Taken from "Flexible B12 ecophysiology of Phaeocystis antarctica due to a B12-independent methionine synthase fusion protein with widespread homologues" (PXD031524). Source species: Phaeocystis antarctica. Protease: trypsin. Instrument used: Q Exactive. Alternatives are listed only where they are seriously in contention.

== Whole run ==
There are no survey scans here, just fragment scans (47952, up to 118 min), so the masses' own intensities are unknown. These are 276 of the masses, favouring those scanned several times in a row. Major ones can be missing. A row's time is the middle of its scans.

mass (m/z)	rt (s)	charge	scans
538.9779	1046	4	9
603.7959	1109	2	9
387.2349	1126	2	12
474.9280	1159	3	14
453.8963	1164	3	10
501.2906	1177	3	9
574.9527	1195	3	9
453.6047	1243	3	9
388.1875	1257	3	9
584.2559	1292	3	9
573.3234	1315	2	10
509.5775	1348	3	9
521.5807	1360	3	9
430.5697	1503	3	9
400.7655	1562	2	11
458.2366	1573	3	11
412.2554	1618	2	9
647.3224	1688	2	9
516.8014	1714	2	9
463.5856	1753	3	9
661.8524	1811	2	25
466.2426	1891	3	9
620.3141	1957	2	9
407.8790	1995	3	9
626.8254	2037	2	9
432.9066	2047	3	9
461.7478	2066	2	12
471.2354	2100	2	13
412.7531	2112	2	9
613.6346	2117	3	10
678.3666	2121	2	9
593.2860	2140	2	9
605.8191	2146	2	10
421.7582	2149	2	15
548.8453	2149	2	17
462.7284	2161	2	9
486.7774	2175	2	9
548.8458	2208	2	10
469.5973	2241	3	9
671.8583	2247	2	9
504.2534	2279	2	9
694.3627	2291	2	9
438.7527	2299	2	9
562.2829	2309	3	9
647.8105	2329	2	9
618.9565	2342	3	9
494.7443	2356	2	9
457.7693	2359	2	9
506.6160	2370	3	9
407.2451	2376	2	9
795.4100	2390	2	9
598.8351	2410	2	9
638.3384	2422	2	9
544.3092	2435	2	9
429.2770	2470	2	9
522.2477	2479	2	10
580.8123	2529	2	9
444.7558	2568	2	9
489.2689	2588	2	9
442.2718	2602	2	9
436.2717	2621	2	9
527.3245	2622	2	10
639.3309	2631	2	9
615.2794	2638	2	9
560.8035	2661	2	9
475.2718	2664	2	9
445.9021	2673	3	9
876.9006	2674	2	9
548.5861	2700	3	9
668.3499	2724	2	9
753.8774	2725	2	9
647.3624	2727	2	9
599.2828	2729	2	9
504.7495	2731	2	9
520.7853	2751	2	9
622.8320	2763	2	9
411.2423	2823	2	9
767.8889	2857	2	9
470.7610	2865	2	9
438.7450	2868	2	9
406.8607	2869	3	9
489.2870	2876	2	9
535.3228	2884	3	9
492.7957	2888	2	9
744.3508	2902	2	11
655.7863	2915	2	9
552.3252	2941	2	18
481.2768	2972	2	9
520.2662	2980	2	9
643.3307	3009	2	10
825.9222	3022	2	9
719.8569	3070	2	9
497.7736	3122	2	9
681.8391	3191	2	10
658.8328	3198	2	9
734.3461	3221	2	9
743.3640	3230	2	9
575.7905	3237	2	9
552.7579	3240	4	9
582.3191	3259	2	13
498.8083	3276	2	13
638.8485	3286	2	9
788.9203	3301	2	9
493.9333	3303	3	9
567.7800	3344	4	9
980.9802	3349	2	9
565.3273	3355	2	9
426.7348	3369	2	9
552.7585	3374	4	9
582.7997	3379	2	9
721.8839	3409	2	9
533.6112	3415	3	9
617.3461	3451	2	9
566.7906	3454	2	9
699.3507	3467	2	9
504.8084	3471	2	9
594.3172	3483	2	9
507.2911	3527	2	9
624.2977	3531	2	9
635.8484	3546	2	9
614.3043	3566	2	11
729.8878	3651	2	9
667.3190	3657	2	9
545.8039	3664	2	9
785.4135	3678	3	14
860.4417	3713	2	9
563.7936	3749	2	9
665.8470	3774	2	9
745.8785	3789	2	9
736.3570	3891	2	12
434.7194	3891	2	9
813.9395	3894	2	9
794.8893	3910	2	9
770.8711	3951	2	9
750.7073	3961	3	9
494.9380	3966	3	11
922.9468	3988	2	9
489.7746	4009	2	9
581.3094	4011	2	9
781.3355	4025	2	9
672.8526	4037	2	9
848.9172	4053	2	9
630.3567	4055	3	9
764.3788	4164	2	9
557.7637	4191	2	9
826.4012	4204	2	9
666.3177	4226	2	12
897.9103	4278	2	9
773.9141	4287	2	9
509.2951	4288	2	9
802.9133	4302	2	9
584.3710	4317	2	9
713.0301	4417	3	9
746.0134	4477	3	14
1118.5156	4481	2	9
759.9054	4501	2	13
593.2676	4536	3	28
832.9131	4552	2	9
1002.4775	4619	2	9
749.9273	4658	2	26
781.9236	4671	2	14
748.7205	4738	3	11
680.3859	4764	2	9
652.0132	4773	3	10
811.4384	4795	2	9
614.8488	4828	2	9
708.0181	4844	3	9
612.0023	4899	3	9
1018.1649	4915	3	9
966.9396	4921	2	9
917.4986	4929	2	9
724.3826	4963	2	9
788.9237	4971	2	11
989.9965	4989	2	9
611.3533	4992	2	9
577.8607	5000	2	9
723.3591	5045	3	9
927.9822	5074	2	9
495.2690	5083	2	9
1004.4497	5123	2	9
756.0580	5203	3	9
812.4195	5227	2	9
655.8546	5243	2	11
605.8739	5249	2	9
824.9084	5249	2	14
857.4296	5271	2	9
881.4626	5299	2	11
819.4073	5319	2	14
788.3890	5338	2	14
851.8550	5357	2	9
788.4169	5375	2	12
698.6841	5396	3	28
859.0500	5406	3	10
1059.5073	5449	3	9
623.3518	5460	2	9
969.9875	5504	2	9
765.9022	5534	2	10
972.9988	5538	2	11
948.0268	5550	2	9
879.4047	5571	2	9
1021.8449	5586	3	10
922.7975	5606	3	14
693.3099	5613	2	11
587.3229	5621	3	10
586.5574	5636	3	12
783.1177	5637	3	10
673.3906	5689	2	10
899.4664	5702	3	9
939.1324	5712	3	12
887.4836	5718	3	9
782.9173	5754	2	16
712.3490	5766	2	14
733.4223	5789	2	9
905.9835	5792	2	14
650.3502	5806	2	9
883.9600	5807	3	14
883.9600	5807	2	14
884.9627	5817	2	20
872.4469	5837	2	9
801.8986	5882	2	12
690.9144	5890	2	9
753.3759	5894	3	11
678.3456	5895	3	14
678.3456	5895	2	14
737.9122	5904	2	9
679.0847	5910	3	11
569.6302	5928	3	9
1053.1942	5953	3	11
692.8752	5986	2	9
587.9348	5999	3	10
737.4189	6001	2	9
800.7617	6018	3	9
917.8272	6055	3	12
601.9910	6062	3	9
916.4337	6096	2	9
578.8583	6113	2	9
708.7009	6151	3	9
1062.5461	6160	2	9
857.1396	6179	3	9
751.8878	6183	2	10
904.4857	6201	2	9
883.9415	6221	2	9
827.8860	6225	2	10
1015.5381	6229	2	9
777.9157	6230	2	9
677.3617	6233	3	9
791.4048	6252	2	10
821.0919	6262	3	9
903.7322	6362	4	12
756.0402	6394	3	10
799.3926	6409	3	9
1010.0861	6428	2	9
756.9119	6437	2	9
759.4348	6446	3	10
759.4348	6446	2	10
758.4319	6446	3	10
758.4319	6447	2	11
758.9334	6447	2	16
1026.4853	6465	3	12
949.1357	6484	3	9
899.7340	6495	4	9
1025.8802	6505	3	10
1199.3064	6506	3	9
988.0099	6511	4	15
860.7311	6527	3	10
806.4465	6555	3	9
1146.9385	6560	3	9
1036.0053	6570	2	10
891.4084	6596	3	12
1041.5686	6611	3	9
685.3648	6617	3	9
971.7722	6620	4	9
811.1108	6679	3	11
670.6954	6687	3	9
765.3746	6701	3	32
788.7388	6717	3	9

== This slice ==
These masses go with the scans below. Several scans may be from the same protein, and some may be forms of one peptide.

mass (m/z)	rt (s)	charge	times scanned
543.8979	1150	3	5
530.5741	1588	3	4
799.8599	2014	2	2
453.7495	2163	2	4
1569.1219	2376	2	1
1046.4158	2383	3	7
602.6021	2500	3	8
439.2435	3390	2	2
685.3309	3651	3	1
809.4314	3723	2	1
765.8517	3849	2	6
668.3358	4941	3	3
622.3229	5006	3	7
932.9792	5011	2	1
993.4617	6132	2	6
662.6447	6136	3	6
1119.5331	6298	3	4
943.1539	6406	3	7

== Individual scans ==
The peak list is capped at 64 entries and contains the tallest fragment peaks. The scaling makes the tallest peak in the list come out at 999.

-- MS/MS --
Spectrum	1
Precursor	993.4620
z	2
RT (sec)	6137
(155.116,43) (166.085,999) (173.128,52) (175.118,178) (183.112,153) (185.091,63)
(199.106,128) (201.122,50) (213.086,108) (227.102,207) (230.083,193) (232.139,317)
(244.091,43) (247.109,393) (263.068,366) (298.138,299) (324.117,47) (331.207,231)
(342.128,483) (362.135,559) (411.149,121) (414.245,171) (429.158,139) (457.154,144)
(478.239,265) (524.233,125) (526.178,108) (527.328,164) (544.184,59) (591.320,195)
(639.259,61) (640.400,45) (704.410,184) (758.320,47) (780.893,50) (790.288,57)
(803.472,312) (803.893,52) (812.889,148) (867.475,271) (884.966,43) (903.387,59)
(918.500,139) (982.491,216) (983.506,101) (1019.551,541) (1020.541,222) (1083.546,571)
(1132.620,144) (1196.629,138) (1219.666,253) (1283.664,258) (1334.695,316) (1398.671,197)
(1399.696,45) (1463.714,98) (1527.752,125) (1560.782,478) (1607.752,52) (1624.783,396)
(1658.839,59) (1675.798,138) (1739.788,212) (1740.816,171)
What each peak is:
ion	m/z
y1	175.118
y2	232.139
y3	331.207
y4	478.239
y5	591.320
y6	704.410
y7	867.475
y8	982.491
y9	1083.546
y10	1196.629
y11	1283.664
y12	1398.671
y13	1527.752
y14	1624.783
y14++	812.889
y15	1739.788
b2	247.109
b3	362.135
b7	790.288
b8	903.387
y4-CH4SO	414.245
y5-CH4SO	527.328
y7-CH4SO	803.472
y8-CH4SO	918.500
y9-CH4SO	1019.551
y11-CH4SO	1219.666
y12-CH4SO	1334.695
y14-CH4SO	1560.782
y14-NH3	1607.752
y14-CH4SO++	780.893
y14-H2O++	803.893
b2-CH4SO	183.112
b3-CH4SO	298.138
b5-CH4SO	524.233
b6-CH4SO	639.259
int SI-CO	173.128
int DP-CO	185.091
int PE-CO	199.106
int SI	201.122
int DP	213.086
int PE	227.102
int M(+15.99)D	263.068
int DPE-H2O	324.117
int DPE	342.128
int PEDS	429.158
int DPED	457.154
Possible peptides:
#1 VM(+15.99)DPEDSITDYLLM(+15.99)VGR (prob. 99%)
Protein: Translocon-associated protein subunit beta (PANT1444_LOCUS521, A0A7S0H5J1)

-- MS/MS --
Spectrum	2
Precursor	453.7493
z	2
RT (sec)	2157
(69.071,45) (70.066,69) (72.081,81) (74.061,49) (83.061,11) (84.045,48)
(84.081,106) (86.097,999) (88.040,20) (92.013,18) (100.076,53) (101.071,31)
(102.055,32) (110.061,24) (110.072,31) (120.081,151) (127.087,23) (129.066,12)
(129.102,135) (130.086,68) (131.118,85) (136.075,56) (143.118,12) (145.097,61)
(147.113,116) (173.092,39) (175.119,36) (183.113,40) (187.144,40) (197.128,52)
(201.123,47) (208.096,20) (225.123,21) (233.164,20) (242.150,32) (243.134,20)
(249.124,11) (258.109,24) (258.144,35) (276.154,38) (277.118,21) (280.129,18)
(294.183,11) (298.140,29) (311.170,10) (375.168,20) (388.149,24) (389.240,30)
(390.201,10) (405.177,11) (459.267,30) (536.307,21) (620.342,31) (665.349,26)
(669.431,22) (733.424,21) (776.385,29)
What each peak is:
ion	m/z
y1	147.113
y2	276.154
y3	389.240
y4	536.307
y5	665.349
b2	242.150
y1-H2O	129.102
y1-NH3	130.086
y2-H2O	258.144
y6-NH3	776.385
b2-NH3	225.123
int LE	243.134
int EF-CO	249.124
int QE	258.109
int EF	277.118
int EFL	390.201
int QEF	405.177
imm. E-H2O	84.045
imm. K-NH3	84.081
imm. L/I	86.097
imm. Q	101.071
imm. E	102.055
imm. F	120.081
Possible peptides:
#1 IQEFLEK (prob. 99%)
Protein: Eukaryotic translation initiation factor 5A (PANT1444_LOCUS20093, A0A6T7TZ18)

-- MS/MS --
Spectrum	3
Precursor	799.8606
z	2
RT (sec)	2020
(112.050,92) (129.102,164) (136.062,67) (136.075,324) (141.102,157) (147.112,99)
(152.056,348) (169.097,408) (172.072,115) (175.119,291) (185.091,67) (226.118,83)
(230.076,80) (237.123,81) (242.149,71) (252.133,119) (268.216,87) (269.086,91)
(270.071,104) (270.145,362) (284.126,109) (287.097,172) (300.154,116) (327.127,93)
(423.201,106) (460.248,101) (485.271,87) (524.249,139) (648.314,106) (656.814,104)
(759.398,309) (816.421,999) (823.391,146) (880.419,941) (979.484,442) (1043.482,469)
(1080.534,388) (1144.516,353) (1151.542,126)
What each peak is:
ion	m/z
y1	175.119
y3	423.201
y4	524.249
y7	823.391
y8	880.419
y9	1043.482
y12++	656.814
b2	172.072
b3	287.097
y4-CH4SO	460.248
y7-CH4SO	759.398
y8-CH4SO	816.421
y9-CH4SO	979.484
y10-CH4SO	1080.534
b3-H2O	269.086
b3-NH3	270.071
int PAT-H2O	252.133
int PAT	270.145
int DPA	284.126
int GLE	300.154
int NDP	327.127
imm. Y	136.075
Possible peptides:
#1 GNDPATYGGLETTM(+15.99)R (prob. 99%)
Protein: Translation initiation factor IF-2, chloroplastic (PANT1444_LOCUS15915, A0A7S0F1A9)

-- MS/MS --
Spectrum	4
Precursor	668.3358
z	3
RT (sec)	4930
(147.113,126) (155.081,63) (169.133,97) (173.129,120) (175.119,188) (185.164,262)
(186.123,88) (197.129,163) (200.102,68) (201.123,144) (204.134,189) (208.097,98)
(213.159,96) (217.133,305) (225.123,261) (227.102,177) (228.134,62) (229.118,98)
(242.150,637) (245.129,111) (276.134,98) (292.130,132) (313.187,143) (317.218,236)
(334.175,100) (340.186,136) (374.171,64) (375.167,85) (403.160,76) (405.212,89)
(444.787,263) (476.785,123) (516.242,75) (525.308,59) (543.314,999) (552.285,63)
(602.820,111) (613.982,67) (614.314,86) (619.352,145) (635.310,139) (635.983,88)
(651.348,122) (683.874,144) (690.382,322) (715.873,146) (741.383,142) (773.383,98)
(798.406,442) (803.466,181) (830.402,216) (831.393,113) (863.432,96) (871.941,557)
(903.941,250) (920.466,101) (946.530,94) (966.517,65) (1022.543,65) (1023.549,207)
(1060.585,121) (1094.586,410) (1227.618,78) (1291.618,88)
What each peak is:
ion	m/z
y1	175.119
y7++	476.785
y10++	651.348
y11++	715.873
y12++	773.383
y13++	830.402
y14++	903.941
y15+++	635.310
b2	197.129
y7-CH4SO++	444.787
y10-CH4SO++	619.352
y11-CH4SO++	683.874
y12-CH4SO++	741.383
y13-CH4SO++	798.406
y14-CH4SO++	871.941
a2	169.133
Possible peptides:
#1 VPFNDEAYDM(+15.99)SLFK(+42.05)LR (prob. 35%)
#2 something unlisted (prob. 65%)
Protein: peptidylprolyl isomerase (PANT1444_LOCUS20519, A0A7S0I4M1), if the peptide is right

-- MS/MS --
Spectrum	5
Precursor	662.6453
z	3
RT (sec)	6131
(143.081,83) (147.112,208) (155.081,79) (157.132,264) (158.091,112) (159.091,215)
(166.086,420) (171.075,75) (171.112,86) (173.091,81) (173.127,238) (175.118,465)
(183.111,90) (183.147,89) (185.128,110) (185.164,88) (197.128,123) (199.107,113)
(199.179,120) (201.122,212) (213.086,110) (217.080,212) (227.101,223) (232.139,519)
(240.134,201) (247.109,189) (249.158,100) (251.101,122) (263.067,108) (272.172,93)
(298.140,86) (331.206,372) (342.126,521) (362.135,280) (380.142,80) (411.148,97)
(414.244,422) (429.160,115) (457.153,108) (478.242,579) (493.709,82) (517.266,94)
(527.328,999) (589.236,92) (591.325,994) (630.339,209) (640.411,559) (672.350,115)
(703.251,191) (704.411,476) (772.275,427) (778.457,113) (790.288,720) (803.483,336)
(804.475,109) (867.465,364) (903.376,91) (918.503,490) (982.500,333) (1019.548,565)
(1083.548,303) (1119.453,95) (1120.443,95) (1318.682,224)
The same neutral mass as scan 1, at another charge and at about the same time. Shared peaks include scan 1's y2, y3, y4, y5, y6, y7, y8 and y9.
What each peak is:
ion	m/z
y1	175.118
y2	232.139
y3	331.206
y4	478.242
y5	591.325
y6	704.411
y7	867.465
y8	982.500
y9	1083.548
b2	247.109
b3	362.135
b6	703.251
b7	790.288
b8	903.376
b10	1119.453
y1-NH3	158.091
y4-CH4SO	414.244
y5-CH4SO	527.328
y6-CH4SO	640.411
y8-CH4SO	918.503
y9-CH4SO	1019.548
b2-CH4SO	183.111
b3-CH4SO	298.140
b7-H2O	772.275
int SI-CO	173.127
int PE-CO	199.107
int SI	201.122
int DP	213.086
int TD	217.080
int PE	227.101
int M(+15.99)D	263.067
int DPE	342.126
int TDY	380.142
int PEDS	429.160
int DPED	457.153
Possible peptides:
#1 VM(+15.99)DPEDSITDYLLM(+15.99)VGR (prob. 99%)
Protein: Translocon-associated protein subunit beta (PANT1444_LOCUS521, A0A7S0H5J1)

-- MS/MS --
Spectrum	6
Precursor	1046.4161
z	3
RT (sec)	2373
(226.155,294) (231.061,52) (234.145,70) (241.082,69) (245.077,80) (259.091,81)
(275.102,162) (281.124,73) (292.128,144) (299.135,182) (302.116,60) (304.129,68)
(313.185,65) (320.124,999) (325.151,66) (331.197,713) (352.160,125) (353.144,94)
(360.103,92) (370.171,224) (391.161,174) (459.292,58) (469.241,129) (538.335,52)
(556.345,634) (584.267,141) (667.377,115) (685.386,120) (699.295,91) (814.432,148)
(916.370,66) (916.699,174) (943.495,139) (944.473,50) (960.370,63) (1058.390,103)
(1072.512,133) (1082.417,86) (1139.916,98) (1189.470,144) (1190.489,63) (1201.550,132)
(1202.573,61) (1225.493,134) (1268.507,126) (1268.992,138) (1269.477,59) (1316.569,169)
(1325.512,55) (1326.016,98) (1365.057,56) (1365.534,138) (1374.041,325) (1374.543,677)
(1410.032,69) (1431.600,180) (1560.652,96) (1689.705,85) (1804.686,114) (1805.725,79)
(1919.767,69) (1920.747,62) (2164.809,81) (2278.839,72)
What each peak is:
ion	m/z
y2	234.145
y3	331.197
y4	459.292
y5	556.345
y6	685.386
y7	814.432
y9	1072.512
y10	1201.550
y11	1316.569
y12	1431.600
y13	1560.652
y14	1689.705
y16	1919.767
y16++	960.370
y18++	1082.417
y19	2278.839
y19++	1139.916
y20++	1189.470
y22++	1268.507
y23++	1325.512
y24++	1374.041
b3	320.124
b4	391.161
y3-H2O	313.185
y5-H2O	538.335
y6-H2O	667.377
y24-H2O++	1365.057
y24-NH3++	1365.534
b3-H2O	302.116
a3	292.128
int PK	226.155
int DD	231.061
int EE-H2O	241.082
int DE	245.077
int EE	259.091
int PNS-H2O	281.124
int PNS	299.135
int DDE	360.103
int APNS	370.171
int PNSAV	469.241
int PNSAVD	584.267
y23++ M+1	1326.016
y24++ M+1	1374.543
Possible peptides:
#1 DGFAPNSAVDDEDDEEDDEEEEEPKPSK (prob. 99%)
Protein: Uncharacterized protein (PANT1444_LOCUS7594, A0A7S0EHN4)

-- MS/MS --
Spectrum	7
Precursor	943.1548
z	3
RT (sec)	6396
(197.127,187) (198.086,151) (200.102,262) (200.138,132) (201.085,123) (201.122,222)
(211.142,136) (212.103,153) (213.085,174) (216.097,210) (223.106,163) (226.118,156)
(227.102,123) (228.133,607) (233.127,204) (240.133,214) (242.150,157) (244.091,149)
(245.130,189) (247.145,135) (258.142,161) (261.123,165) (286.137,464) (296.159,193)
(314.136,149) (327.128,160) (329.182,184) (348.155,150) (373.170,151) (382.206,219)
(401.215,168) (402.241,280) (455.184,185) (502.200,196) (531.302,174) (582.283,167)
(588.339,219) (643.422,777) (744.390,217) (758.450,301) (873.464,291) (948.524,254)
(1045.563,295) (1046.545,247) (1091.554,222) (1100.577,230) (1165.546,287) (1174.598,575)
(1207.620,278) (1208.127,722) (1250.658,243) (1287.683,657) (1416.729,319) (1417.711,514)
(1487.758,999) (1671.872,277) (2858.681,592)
What each peak is:
ion	m/z
y3	402.241
y5	643.422
y6	758.450
y7	873.464
y9	1045.563
y10	1174.598
y11	1287.683
y12	1416.729
y13	1487.758
y13++	744.390
y15	1671.872
y23++	1207.620
b3	286.137
y20-NH3++	1091.554
a3	258.142
int GSA-H2O	198.086
int GSA	216.097
int LSQ	329.182
y23++ M+1	1208.127
Possible peptides:
#1 ADVQGSAQALSQAIAELETADDKLQVR (prob. 90%)
Protein: Translation initiation factor IF-2, chloroplastic (PANT1444_LOCUS15915, A0A7S0F1A9)

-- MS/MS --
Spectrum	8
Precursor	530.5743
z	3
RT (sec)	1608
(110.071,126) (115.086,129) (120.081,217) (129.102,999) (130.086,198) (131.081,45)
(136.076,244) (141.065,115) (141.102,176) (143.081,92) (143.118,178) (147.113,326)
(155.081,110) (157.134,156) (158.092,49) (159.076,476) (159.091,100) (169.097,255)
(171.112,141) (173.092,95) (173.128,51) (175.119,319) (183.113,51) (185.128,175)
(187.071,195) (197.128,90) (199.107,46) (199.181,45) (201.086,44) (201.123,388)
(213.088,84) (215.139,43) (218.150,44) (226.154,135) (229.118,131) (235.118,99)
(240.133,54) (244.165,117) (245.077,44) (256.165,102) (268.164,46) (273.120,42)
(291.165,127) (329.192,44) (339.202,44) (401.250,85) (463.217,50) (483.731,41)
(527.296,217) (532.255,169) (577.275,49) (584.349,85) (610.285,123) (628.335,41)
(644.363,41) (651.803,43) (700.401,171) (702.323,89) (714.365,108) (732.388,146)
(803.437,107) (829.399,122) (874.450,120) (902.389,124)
What each peak is:
ion	m/z
y1	147.113
y3	291.165
y5	463.217
y6	610.285
y8	902.389
y12++	651.803
y13++	702.323
b2	187.071
y1-H2O	129.102
y1-NH3	130.086
a2	159.076
int TGN	273.120
imm. F	120.081
imm. Y	136.076
Possible peptides:
#1 DATGNTKYEFGDGSK (prob. 99%)
Protein: Uncharacterized protein (PANT1444_LOCUS12939, A0A7S0EUG5)

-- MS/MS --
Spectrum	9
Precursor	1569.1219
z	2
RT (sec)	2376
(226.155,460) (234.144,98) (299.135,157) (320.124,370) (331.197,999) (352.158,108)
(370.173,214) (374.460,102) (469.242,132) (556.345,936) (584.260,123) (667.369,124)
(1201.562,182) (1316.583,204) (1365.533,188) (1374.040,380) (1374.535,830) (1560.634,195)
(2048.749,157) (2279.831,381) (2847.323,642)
Same neutral mass as scan 6, at another charge and at about the same time. Shared peaks include scan 6's b3, y2, y3, y5, y10, y11 and y24++.
What each peak is:
ion	m/z
y2	234.144
y3	331.197
y5	556.345
y10	1201.562
y11	1316.583
y24++	1374.040
b3	320.124
y24-NH3++	1365.533
int PK	226.155
int PNS	299.135
int APNS	370.173
int PNSAV	469.242
y24++ M+1	1374.535
Possible peptides:
#1 DGFAPNSAVDDEDDEEDDEEEEEPKPSK (prob. 90%)
Protein: Uncharacterized protein (PANT1444_LOCUS7594, A0A7S0EHN4)

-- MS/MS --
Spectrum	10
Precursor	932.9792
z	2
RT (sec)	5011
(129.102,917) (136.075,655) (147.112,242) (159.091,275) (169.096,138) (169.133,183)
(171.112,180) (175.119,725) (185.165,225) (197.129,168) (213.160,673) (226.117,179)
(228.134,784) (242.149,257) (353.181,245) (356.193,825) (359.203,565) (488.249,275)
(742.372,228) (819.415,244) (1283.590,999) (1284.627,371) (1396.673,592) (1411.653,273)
What each peak is:
ion	m/z
y1	175.119
y3	359.203
y4	488.249
y11	1283.590
y12	1396.673
y14++	819.415
b2	228.134
b3	356.193
int QL	242.149
Possible peptides:
#1 VQQLLSDFFNGKEPSR (prob. 90%)
Protein: Heat shock protein 70 (PANT1444_LOCUS8553, A0A7S0HIU1)

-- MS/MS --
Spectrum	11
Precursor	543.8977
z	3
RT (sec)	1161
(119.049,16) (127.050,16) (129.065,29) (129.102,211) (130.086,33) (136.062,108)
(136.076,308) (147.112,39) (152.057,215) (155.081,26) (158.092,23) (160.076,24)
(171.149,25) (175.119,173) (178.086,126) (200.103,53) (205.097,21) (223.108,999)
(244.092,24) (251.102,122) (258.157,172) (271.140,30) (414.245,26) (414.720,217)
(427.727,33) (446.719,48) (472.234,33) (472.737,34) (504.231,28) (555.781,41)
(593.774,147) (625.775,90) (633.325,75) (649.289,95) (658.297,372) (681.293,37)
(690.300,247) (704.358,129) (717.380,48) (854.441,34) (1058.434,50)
What each peak is:
ion	m/z
y1	175.119
y7++	446.719
y8++	504.231
y10++	625.775
y11++	690.300
b2	251.102
y1-NH3	158.092
y2-CH4SO	258.157
y7-CH4SO++	414.720
y8-CH4SO++	472.234
y10-CH4SO++	593.774
y11-CH4SO++	658.297
y11-H2O++	681.293
a2	223.108
int EN	244.092
imm. Y	136.076
y8-CH4SO++ M+1	472.737
Possible peptides:
#1 SYENEDGERVEM(+15.99)R (prob. 90%)
Protein: Uncharacterized protein (PANT1444_LOCUS2953, A0A7S0E296)

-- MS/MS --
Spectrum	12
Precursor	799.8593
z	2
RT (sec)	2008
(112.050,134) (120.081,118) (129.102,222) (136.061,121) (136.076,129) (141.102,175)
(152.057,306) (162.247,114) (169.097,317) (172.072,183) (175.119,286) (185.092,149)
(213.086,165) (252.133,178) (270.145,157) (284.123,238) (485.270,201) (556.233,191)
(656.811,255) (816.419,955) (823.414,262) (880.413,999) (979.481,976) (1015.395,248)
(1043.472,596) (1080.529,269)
Same precursor as scan 3 and at about the same time. Recurring here: that scan's b2, y1, y8, y9 and y12++.
What each peak is:
ion	m/z
y1	175.119
y8	880.413
y9	1043.472
y12++	656.811
b2	172.072
b6	556.233
y8-CH4SO	816.419
y9-CH4SO	979.481
y10-CH4SO	1080.529
int PAT-H2O	252.133
int PAT	270.145
int DPA	284.123
imm. Y	136.076
Possible peptides:
#1 GNDPATYGGLETTM(+15.99)R (prob. 90%)
Protein: Translation initiation factor IF-2, chloroplastic (PANT1444_LOCUS15915, A0A7S0F1A9)

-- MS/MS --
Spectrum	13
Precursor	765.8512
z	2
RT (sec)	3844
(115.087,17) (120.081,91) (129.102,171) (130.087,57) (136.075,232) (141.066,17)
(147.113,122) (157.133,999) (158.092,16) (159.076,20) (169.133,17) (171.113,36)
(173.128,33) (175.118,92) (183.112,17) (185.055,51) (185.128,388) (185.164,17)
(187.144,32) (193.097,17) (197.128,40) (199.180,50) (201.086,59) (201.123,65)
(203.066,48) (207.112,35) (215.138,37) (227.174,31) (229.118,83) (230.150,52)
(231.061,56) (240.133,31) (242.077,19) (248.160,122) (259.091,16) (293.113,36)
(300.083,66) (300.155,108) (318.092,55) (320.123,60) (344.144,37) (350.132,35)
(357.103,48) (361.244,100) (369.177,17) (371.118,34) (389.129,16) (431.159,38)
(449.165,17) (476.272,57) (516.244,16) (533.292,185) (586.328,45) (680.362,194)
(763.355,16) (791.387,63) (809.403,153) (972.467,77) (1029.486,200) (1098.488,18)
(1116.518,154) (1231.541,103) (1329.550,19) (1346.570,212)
What each peak is:
ion	m/z
y1	147.113
y2	248.160
y3	361.244
y4	476.272
y5	533.292
y6	680.362
y7	809.403
y8	972.467
y9	1029.486
y10	1116.518
y11	1231.541
y12	1346.570
b2	185.128
b3	300.155
y1-H2O	129.102
y1-NH3	130.087
y2-H2O	230.150
y7-H2O	791.387
y12-NH3	1329.550
a2	157.133
int DS-H2O	185.055
int LT-CO	187.144
int LT-H2O	197.128
int LD-CO	201.123
int DS	203.066
int LT	215.138
int LD	229.118
int DD	231.061
int YE	293.113
int DDS-H2O	300.083
int DDS	318.092
int FGD	320.123
int LDD	344.144
int GYE	350.132
int EFGD	449.165
imm. F	120.081
imm. Y	136.075
Possible peptides:
#1 ALDDSGYEFGDLTK (prob. 99%)
Protein: Uncharacterized protein (PANT1444_LOCUS12939, A0A7S0EUG5)

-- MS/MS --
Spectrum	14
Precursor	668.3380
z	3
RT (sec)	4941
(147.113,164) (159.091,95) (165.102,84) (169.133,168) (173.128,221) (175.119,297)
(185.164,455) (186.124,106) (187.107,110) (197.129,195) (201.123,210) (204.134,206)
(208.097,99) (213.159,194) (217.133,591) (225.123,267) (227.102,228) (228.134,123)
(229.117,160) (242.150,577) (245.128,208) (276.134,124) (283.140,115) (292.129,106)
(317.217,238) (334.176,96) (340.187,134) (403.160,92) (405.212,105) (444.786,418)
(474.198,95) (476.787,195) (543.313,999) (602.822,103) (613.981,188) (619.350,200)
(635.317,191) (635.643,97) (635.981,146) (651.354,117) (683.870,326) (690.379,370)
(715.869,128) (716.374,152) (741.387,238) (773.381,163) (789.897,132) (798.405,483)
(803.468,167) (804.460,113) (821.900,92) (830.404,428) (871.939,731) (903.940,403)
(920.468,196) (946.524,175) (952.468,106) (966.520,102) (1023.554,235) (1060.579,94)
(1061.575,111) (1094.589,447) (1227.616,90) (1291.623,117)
What each peak is:
ion	m/z
y1	175.119
y7++	476.787
y10++	651.354
y11++	715.869
y12++	773.381
y13++	830.404
y14++	903.940
y15++	952.468
y15+++	635.317
b2	197.129
y7-CH4SO++	444.786
y10-CH4SO++	619.350
y11-CH4SO++	683.870
y12-CH4SO++	741.387
y13-CH4SO++	798.405
y13-NH3++	821.900
y14-CH4SO++	871.939
y15-CH4SO++	920.468
a2	169.133
y11++ M+1	716.374
Possible peptides:
#1 VPFNDEAYDM(+15.99)SLFK(+42.05)LR (prob. 85%)
#2 something unlisted (prob. 15%)
Protein: peptidylprolyl isomerase (PANT1444_LOCUS20519, A0A7S0I4M1)

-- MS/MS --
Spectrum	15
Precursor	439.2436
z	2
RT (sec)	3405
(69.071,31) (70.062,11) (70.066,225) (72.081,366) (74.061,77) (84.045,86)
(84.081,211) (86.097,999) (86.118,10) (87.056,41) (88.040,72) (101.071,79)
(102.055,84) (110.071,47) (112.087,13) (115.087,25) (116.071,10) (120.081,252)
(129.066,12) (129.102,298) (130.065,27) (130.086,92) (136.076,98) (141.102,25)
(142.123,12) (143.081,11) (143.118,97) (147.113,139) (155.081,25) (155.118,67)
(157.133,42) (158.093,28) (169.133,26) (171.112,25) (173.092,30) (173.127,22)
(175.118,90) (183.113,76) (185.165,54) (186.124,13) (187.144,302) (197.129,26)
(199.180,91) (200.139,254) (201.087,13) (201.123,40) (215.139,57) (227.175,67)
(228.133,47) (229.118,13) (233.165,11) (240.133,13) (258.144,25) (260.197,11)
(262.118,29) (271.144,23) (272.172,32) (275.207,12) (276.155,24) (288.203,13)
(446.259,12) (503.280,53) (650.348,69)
What each peak is:
ion	m/z
y1	147.113
y2	276.155
y4	446.259
y5	503.280
y6	650.348
b2	228.133
y1-H2O	129.102
y1-NH3	130.086
y2-H2O	258.144
a1	87.056
a2	200.139
int FGG	262.118
imm. E-H2O	84.045
imm. K-NH3	84.081
imm. L/I	86.097
imm. E	102.055
imm. F	120.081
Possible peptides:
#1 NLFGGLEK (prob. 98%)
Protein: Uncharacterized protein (PANT1444_LOCUS12939, A0A7S0EUG5)

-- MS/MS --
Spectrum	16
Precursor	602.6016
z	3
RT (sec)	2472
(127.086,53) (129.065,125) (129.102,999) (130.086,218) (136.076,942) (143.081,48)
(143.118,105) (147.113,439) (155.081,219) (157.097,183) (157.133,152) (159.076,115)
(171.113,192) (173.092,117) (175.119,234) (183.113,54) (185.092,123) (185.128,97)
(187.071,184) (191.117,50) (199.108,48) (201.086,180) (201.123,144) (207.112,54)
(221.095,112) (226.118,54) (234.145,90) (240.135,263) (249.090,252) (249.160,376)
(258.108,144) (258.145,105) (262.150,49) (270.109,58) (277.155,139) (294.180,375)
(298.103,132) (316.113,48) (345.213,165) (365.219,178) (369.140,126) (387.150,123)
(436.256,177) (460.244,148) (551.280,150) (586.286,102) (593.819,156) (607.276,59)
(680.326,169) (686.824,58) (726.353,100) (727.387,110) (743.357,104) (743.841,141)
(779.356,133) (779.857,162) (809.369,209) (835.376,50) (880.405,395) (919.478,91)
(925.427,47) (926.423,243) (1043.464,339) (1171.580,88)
What each peak is:
ion	m/z
y1	147.113
y2	294.180
y3	365.219
y3++	183.113
y4	436.256
y5	551.280
y6	680.326
y7	809.369
y8	880.405
y9	1043.464
y10++	586.286
y13++	743.841
y14++	779.356
b2	249.090
y1-H2O	129.102
y1-NH3	130.086
y2-NH3	277.155
b2-CH4SO	185.092
a2	221.095
int AA	143.081
int TA-H2O	155.081
int AD-CO	159.076
int TA	173.092
int AD	187.071
int AE	201.086
int EK-H2O	240.135
int ADA	258.108
int EK	258.145
int DAE-H2O	298.103
int DAE	316.113
int ADAE	387.150
imm. Y	136.076
y14++ M+1	779.857
Possible peptides:
#1 M(+15.99)TADAEKYAEEDAAFK (prob. 99%)
Protein: Heat shock protein 70 (PANT1444_LOCUS8544, A0A7S0EID2)

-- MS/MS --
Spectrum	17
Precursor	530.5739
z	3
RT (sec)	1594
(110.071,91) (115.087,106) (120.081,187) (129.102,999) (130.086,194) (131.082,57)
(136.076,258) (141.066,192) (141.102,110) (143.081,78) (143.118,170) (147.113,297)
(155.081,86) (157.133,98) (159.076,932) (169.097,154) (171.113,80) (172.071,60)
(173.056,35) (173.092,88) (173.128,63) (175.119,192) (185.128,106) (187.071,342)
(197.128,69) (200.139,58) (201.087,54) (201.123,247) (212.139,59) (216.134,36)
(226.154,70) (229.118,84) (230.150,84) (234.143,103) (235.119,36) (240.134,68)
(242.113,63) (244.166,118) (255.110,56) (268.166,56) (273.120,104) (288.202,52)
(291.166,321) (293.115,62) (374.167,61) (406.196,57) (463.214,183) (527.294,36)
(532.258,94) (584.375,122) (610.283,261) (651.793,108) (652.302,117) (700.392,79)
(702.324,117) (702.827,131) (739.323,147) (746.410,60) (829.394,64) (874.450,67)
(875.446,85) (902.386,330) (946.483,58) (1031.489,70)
Same precursor as scan 8 and at about the same time. Shared peaks include that scan's b2, y1, y3, y5, y6, y8 and y13++.
What each peak is:
ion	m/z
y1	147.113
y2	234.143
y3	291.166
y4	406.196
y5	463.214
y6	610.283
y7	739.323
y8	902.386
y13++	702.324
b2	187.071
y1-H2O	129.102
y1-NH3	130.086
y2-H2O	216.134
a2	159.076
int AT-H2O	155.081
int GN	172.071
int GD	173.056
int AT	173.092
int TK-H2O	212.139
int TK	230.150
int TGN-H2O	255.110
int TGN	273.120
int YE	293.115
int TGNT	374.167
imm. F	120.081
imm. Y	136.076
y13++ M+1	702.827
Possible peptides:
#1 DATGNTKYEFGDGSK (prob. 99%)
Protein: Uncharacterized protein (PANT1444_LOCUS12939, A0A7S0EUG5)

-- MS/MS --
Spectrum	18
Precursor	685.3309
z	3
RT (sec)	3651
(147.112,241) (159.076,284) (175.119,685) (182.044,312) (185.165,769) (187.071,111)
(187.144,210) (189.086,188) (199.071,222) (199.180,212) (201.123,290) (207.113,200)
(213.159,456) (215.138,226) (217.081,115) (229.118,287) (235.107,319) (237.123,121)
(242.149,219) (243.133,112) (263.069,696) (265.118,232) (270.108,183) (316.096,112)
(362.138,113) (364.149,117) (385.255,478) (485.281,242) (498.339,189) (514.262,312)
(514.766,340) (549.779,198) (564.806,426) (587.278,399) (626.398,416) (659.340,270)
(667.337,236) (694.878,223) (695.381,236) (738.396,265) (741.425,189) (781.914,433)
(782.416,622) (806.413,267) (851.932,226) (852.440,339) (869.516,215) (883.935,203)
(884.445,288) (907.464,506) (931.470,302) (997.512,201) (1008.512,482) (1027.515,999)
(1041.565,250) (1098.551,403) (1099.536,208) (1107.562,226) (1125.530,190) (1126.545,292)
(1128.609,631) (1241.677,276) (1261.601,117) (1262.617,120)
What each peak is:
ion	m/z
y1	175.119
y3	385.255
y4	498.339
y5	626.398
y6	741.425
y7	869.516
y9	1041.565
y10	1128.609
y10++	564.806
y11	1241.677
y12++	694.878
y13++	738.396
y14++	781.914
y16++	883.935
b2	159.076
b3-H2O	270.108
y12++ M+1	695.381
y14++ M+1	782.416
Possible peptides:
#1 ASEGM(+15.99)SSFLSGDKDQLPLR (prob. 99%)
Protein: Translation initiation factor IF-2, chloroplastic (PANT1444_LOCUS15915, A0A7S0F1A9)

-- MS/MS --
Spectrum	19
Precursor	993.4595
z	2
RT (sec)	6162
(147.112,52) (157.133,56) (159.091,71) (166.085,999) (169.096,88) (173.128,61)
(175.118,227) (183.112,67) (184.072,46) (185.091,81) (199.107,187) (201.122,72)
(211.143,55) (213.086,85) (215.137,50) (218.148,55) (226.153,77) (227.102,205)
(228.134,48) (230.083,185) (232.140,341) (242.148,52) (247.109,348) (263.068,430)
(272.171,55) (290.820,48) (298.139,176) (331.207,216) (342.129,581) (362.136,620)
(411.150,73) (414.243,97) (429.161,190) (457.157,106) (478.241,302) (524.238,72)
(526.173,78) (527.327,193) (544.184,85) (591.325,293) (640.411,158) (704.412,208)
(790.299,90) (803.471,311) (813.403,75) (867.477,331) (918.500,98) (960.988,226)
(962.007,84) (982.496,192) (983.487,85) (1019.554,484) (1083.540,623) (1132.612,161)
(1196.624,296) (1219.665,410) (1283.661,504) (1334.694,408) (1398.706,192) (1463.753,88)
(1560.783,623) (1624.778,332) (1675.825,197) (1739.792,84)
Same precursor as scan 1 and at about the same time. Shared peaks include scan 1's y6, y7, y8, y9, y10, y11, y14 and y15.
What each peak is:
ion	m/z
y1	175.118
y2	232.140
y3	331.207
y4	478.241
y5	591.325
y6	704.412
y7	867.477
y8	982.496
y9	1083.540
y10	1196.624
y11	1283.661
y14	1624.778
y15	1739.792
b2	247.109
b3	362.136
b7	790.299
y4-CH4SO	414.243
y5-CH4SO	527.327
y6-CH4SO	640.411
y7-CH4SO	803.471
y8-CH4SO	918.500
y11-CH4SO	1219.665
y12-CH4SO	1334.694
y14-CH4SO	1560.783
b2-CH4SO	183.112
b3-CH4SO	298.139
int DPE	342.129
int PEDS	429.161
int DPED	457.157
Possible peptides:
#1 VM(+15.99)DPEDSITDYLLM(+15.99)VGR (prob. 99%)
Protein: Translocon-associated protein subunit beta (PANT1444_LOCUS521, A0A7S0H5J1)

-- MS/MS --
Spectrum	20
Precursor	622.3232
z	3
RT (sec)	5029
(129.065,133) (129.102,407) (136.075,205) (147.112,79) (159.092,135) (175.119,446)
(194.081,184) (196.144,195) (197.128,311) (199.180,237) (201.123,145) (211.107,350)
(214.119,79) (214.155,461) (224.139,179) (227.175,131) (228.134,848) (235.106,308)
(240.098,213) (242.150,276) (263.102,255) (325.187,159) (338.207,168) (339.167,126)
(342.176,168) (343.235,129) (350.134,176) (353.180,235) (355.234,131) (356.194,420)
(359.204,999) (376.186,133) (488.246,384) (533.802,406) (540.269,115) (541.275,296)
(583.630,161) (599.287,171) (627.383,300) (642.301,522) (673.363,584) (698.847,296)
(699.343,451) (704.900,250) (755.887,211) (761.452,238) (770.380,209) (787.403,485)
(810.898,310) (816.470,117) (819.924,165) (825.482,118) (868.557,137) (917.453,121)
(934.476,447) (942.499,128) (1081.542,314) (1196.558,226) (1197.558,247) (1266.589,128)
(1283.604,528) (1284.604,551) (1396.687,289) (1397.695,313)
The same neutral mass as scan 10, in a different charge state and at about the same time. Shared peaks include that scan's b2, b3, y1, y3, y4, y11 and y12.
What each peak is:
ion	m/z
y1	175.119
y3	359.204
y4	488.246
y6	673.363
y7	787.403
y8	934.476
y9	1081.542
y9++	541.275
y10	1196.558
y11	1283.604
y11++	642.301
y12	1396.687
y12++	698.847
b2	228.134
b3	356.194
y3-NH3	342.176
y7-NH3	770.380
y8-NH3	917.453
y14-NH3++	810.898
b2-NH3	211.107
b3-NH3	339.167
int LL-CO	199.180
int LS	201.123
int QL-CO	214.155
int LL	227.175
int DF-CO	235.106
int QL	242.150
int DF	263.102
int SDF	350.134
int QLL	355.234
y12++ M+1	699.343
y10 M+1	1197.558
y11 M+1	1284.604
y12 M+1	1397.695
Possible peptides:
#1 VQQLLSDFFNGKEPSR (prob. 99%)
Protein: Heat shock protein 70 (PANT1444_LOCUS8553, A0A7S0HIU1)

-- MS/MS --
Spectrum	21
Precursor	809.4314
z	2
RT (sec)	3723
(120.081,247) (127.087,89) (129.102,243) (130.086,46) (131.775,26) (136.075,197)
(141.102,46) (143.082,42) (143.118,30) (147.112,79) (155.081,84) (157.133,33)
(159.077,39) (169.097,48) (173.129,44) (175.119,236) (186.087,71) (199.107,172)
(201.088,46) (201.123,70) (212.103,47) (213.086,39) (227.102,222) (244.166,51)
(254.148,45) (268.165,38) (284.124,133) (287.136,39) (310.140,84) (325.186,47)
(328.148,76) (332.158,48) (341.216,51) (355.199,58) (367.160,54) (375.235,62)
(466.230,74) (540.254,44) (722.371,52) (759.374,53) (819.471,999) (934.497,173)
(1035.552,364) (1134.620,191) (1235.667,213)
What each peak is:
ion	m/z
y1	175.119
y3	375.235
y7	819.471
y8	934.497
y9	1035.552
y10	1134.620
y11	1235.667
b3	254.148
y13-H2O++	722.371
b5-H2O	466.230
a2	129.102
int GP-CO	127.087
int PA-CO	141.102
int GP	155.081
int PA	169.097
int TV-CO	173.129
int PE-CO	199.107
int TV	201.123
int DP	213.086
int PE	227.102
int GPE	284.124
int PET-H2O	310.140
int PET	328.148
int PAY	332.158
imm. Y	136.075
Possible peptides:
#1 VGPETVTDPAYIVTR (prob. 99%)
Protein: U3 small nucleolar ribonucleoprotein protein IMP3 (PANT1444_LOCUS9289, A0A7S0HJQ0)

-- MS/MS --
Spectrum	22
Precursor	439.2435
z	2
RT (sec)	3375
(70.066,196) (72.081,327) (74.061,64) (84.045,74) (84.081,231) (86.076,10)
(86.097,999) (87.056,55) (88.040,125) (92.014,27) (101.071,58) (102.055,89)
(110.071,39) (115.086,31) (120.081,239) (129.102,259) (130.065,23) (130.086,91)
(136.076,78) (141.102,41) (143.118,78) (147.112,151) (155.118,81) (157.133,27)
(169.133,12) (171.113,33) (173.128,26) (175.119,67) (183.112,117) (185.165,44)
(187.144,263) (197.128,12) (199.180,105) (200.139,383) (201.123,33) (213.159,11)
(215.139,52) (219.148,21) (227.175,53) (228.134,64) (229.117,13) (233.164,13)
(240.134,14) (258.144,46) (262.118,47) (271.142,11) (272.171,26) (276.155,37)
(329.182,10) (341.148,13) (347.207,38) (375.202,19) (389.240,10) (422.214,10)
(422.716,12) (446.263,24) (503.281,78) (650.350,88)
Same precursor as scan 15. The peaks in common include scan 15's b2, y1, y2, y4, y5 and y6.
What each peak is:
ion	m/z
y1	147.112
y2	276.155
y3	389.240
y4	446.263
y5	503.281
y6	650.350
b2	228.134
b3	375.202
y1-H2O	129.102
y1-NH3	130.086
y2-H2O	258.144
a1	87.056
a2	200.139
a3	347.207
int GL-CO	143.118
int GL	171.113
int FGG	262.118
imm. E-H2O	84.045
imm. K-NH3	84.081
imm. L/I	86.097
imm. E	102.055
imm. F	120.081
Possible peptides:
#1 NLFGGLEK (prob. 99%)
Protein: Uncharacterized protein (PANT1444_LOCUS12939, A0A7S0EUG5)

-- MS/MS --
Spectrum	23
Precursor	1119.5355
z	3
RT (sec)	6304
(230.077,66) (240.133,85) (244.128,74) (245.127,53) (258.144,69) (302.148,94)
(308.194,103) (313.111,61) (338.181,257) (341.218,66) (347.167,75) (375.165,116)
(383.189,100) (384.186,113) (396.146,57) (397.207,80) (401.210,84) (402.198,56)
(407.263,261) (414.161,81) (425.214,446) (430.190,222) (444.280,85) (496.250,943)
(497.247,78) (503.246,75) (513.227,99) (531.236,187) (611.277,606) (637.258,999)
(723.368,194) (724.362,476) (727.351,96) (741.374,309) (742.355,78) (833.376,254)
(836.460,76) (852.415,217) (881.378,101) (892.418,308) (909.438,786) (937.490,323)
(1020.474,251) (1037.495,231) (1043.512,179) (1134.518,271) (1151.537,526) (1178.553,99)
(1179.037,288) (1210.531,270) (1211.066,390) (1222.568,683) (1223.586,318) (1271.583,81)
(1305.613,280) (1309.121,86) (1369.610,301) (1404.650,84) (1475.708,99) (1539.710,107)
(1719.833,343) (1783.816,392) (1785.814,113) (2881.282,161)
What each peak is:
ion	m/z
y2	338.181
y3	425.214
y4	496.250
y5	611.277
y6	724.362
y7	852.415
y8	909.438
y9	1037.495
y10	1151.537
y11	1222.568
y12	1369.610
y14	1539.710
y16	1783.816
y16++	892.418
y22++	1210.531
b5	430.190
b6	531.236
b8	741.374
b10	937.490
y9-NH3	1020.474
y10-NH3	1134.518
y12-CH4SO	1305.613
y14-CH4SO	1475.708
y16-CH4SO	1719.833
y22-CH4SO++	1178.553
y26-H2O++	1404.650
b4-H2O	313.111
b6-H2O	513.227
b8-H2O	723.368
a5	402.198
a6	503.246
int GVT-H2O	240.133
int SGV	244.128
int PF	245.127
int GVT	258.144
int PFG	302.148
int PLP	308.194
int PGGY	375.165
int PLPV	407.263
int PGGYFD	637.258
Possible peptides:
#1 ADSGVTPLPVPGGYFDPFGLM(+15.99)ANQGQIDASYR (prob. 99%)
Protein: Uncharacterized protein (PANT1444_LOCUS16799, A0A7S0HVN6)

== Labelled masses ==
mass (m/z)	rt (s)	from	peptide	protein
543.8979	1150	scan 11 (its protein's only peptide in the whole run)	SYENEDGERVEM(+15.99)R	Uncharacterized protein (A0A7S0E296) (rests on one peptide)
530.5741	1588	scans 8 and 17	DATGNTKYEFGDGSK	Uncharacterized protein (A0A7S0EUG5)
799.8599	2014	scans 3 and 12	GNDPATYGGLETTM(+15.99)R	Translation initiation factor IF-2, chloroplastic (A0A7S0F1A9)
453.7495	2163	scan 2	IQEFLEK	Eukaryotic translation initiation factor 5A (A0A6T7TZ18)
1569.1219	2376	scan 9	DGFAPNSAVDDEDDEEDDEEEEEPKPSK	Uncharacterized protein (A0A7S0EHN4)
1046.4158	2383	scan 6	DGFAPNSAVDDEDDEEDDEEEEEPKPSK	Uncharacterized protein (A0A7S0EHN4)
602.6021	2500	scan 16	M(+15.99)TADAEKYAEEDAAFK	Heat shock protein 70 (A0A7S0EID2)
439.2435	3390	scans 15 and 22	NLFGGLEK	Uncharacterized protein (A0A7S0EUG5)
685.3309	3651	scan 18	ASEGM(+15.99)SSFLSGDKDQLPLR	Translation initiation factor IF-2, chloroplastic (A0A7S0F1A9)
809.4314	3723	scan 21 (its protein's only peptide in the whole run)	VGPETVTDPAYIVTR	U3 small nucleolar ribonucleoprotein protein IMP3 (A0A7S0HJQ0) (rests on one peptide)
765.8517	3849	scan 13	ALDDSGYEFGDLTK	Uncharacterized protein (A0A7S0EUG5)
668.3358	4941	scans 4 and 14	VPFNDEAYDM(+15.99)SLFK(+42.05)LR	peptidylprolyl isomerase (A0A7S0I4M1)
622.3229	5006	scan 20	VQQLLSDFFNGKEPSR	Heat shock protein 70 (A0A7S0HIU1)
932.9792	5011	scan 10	VQQLLSDFFNGKEPSR	Heat shock protein 70 (A0A7S0HIU1)
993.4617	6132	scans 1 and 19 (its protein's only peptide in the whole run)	VM(+15.99)DPEDSITDYLLM(+15.99)VGR	Translocon-associated protein subunit beta (A0A7S0H5J1) (rests on one peptide)
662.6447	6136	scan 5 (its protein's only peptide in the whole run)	VM(+15.99)DPEDSITDYLLM(+15.99)VGR	Translocon-associated protein subunit beta (A0A7S0H5J1) (rests on one peptide)
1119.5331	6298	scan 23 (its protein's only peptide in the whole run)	ADSGVTPLPVPGGYFDPFGLM(+15.99)ANQGQIDASYR	Uncharacterized protein (A0A7S0HVN6) (rests on one peptide)
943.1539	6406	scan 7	ADVQGSAQALSQAIAELETADDKLQVR	Translation initiation factor IF-2, chloroplastic (A0A7S0F1A9)

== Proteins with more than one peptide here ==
- Scans 3, 7, 12 and 18: 3 peptides of Translation initiation factor IF-2, chloroplastic (PANT1444_LOCUS15915, A0A7S0F1A9). These scans cover residues 160-174, 581-599 and 607-633 of its 749 residues.
- Scans 8, 13, 15, 17 and 22: 3 peptides of Uncharacterized protein (PANT1444_LOCUS12939, A0A7S0EUG5). These scans cover residues 64-78, 112-125 and 156-163 of its 177 residues.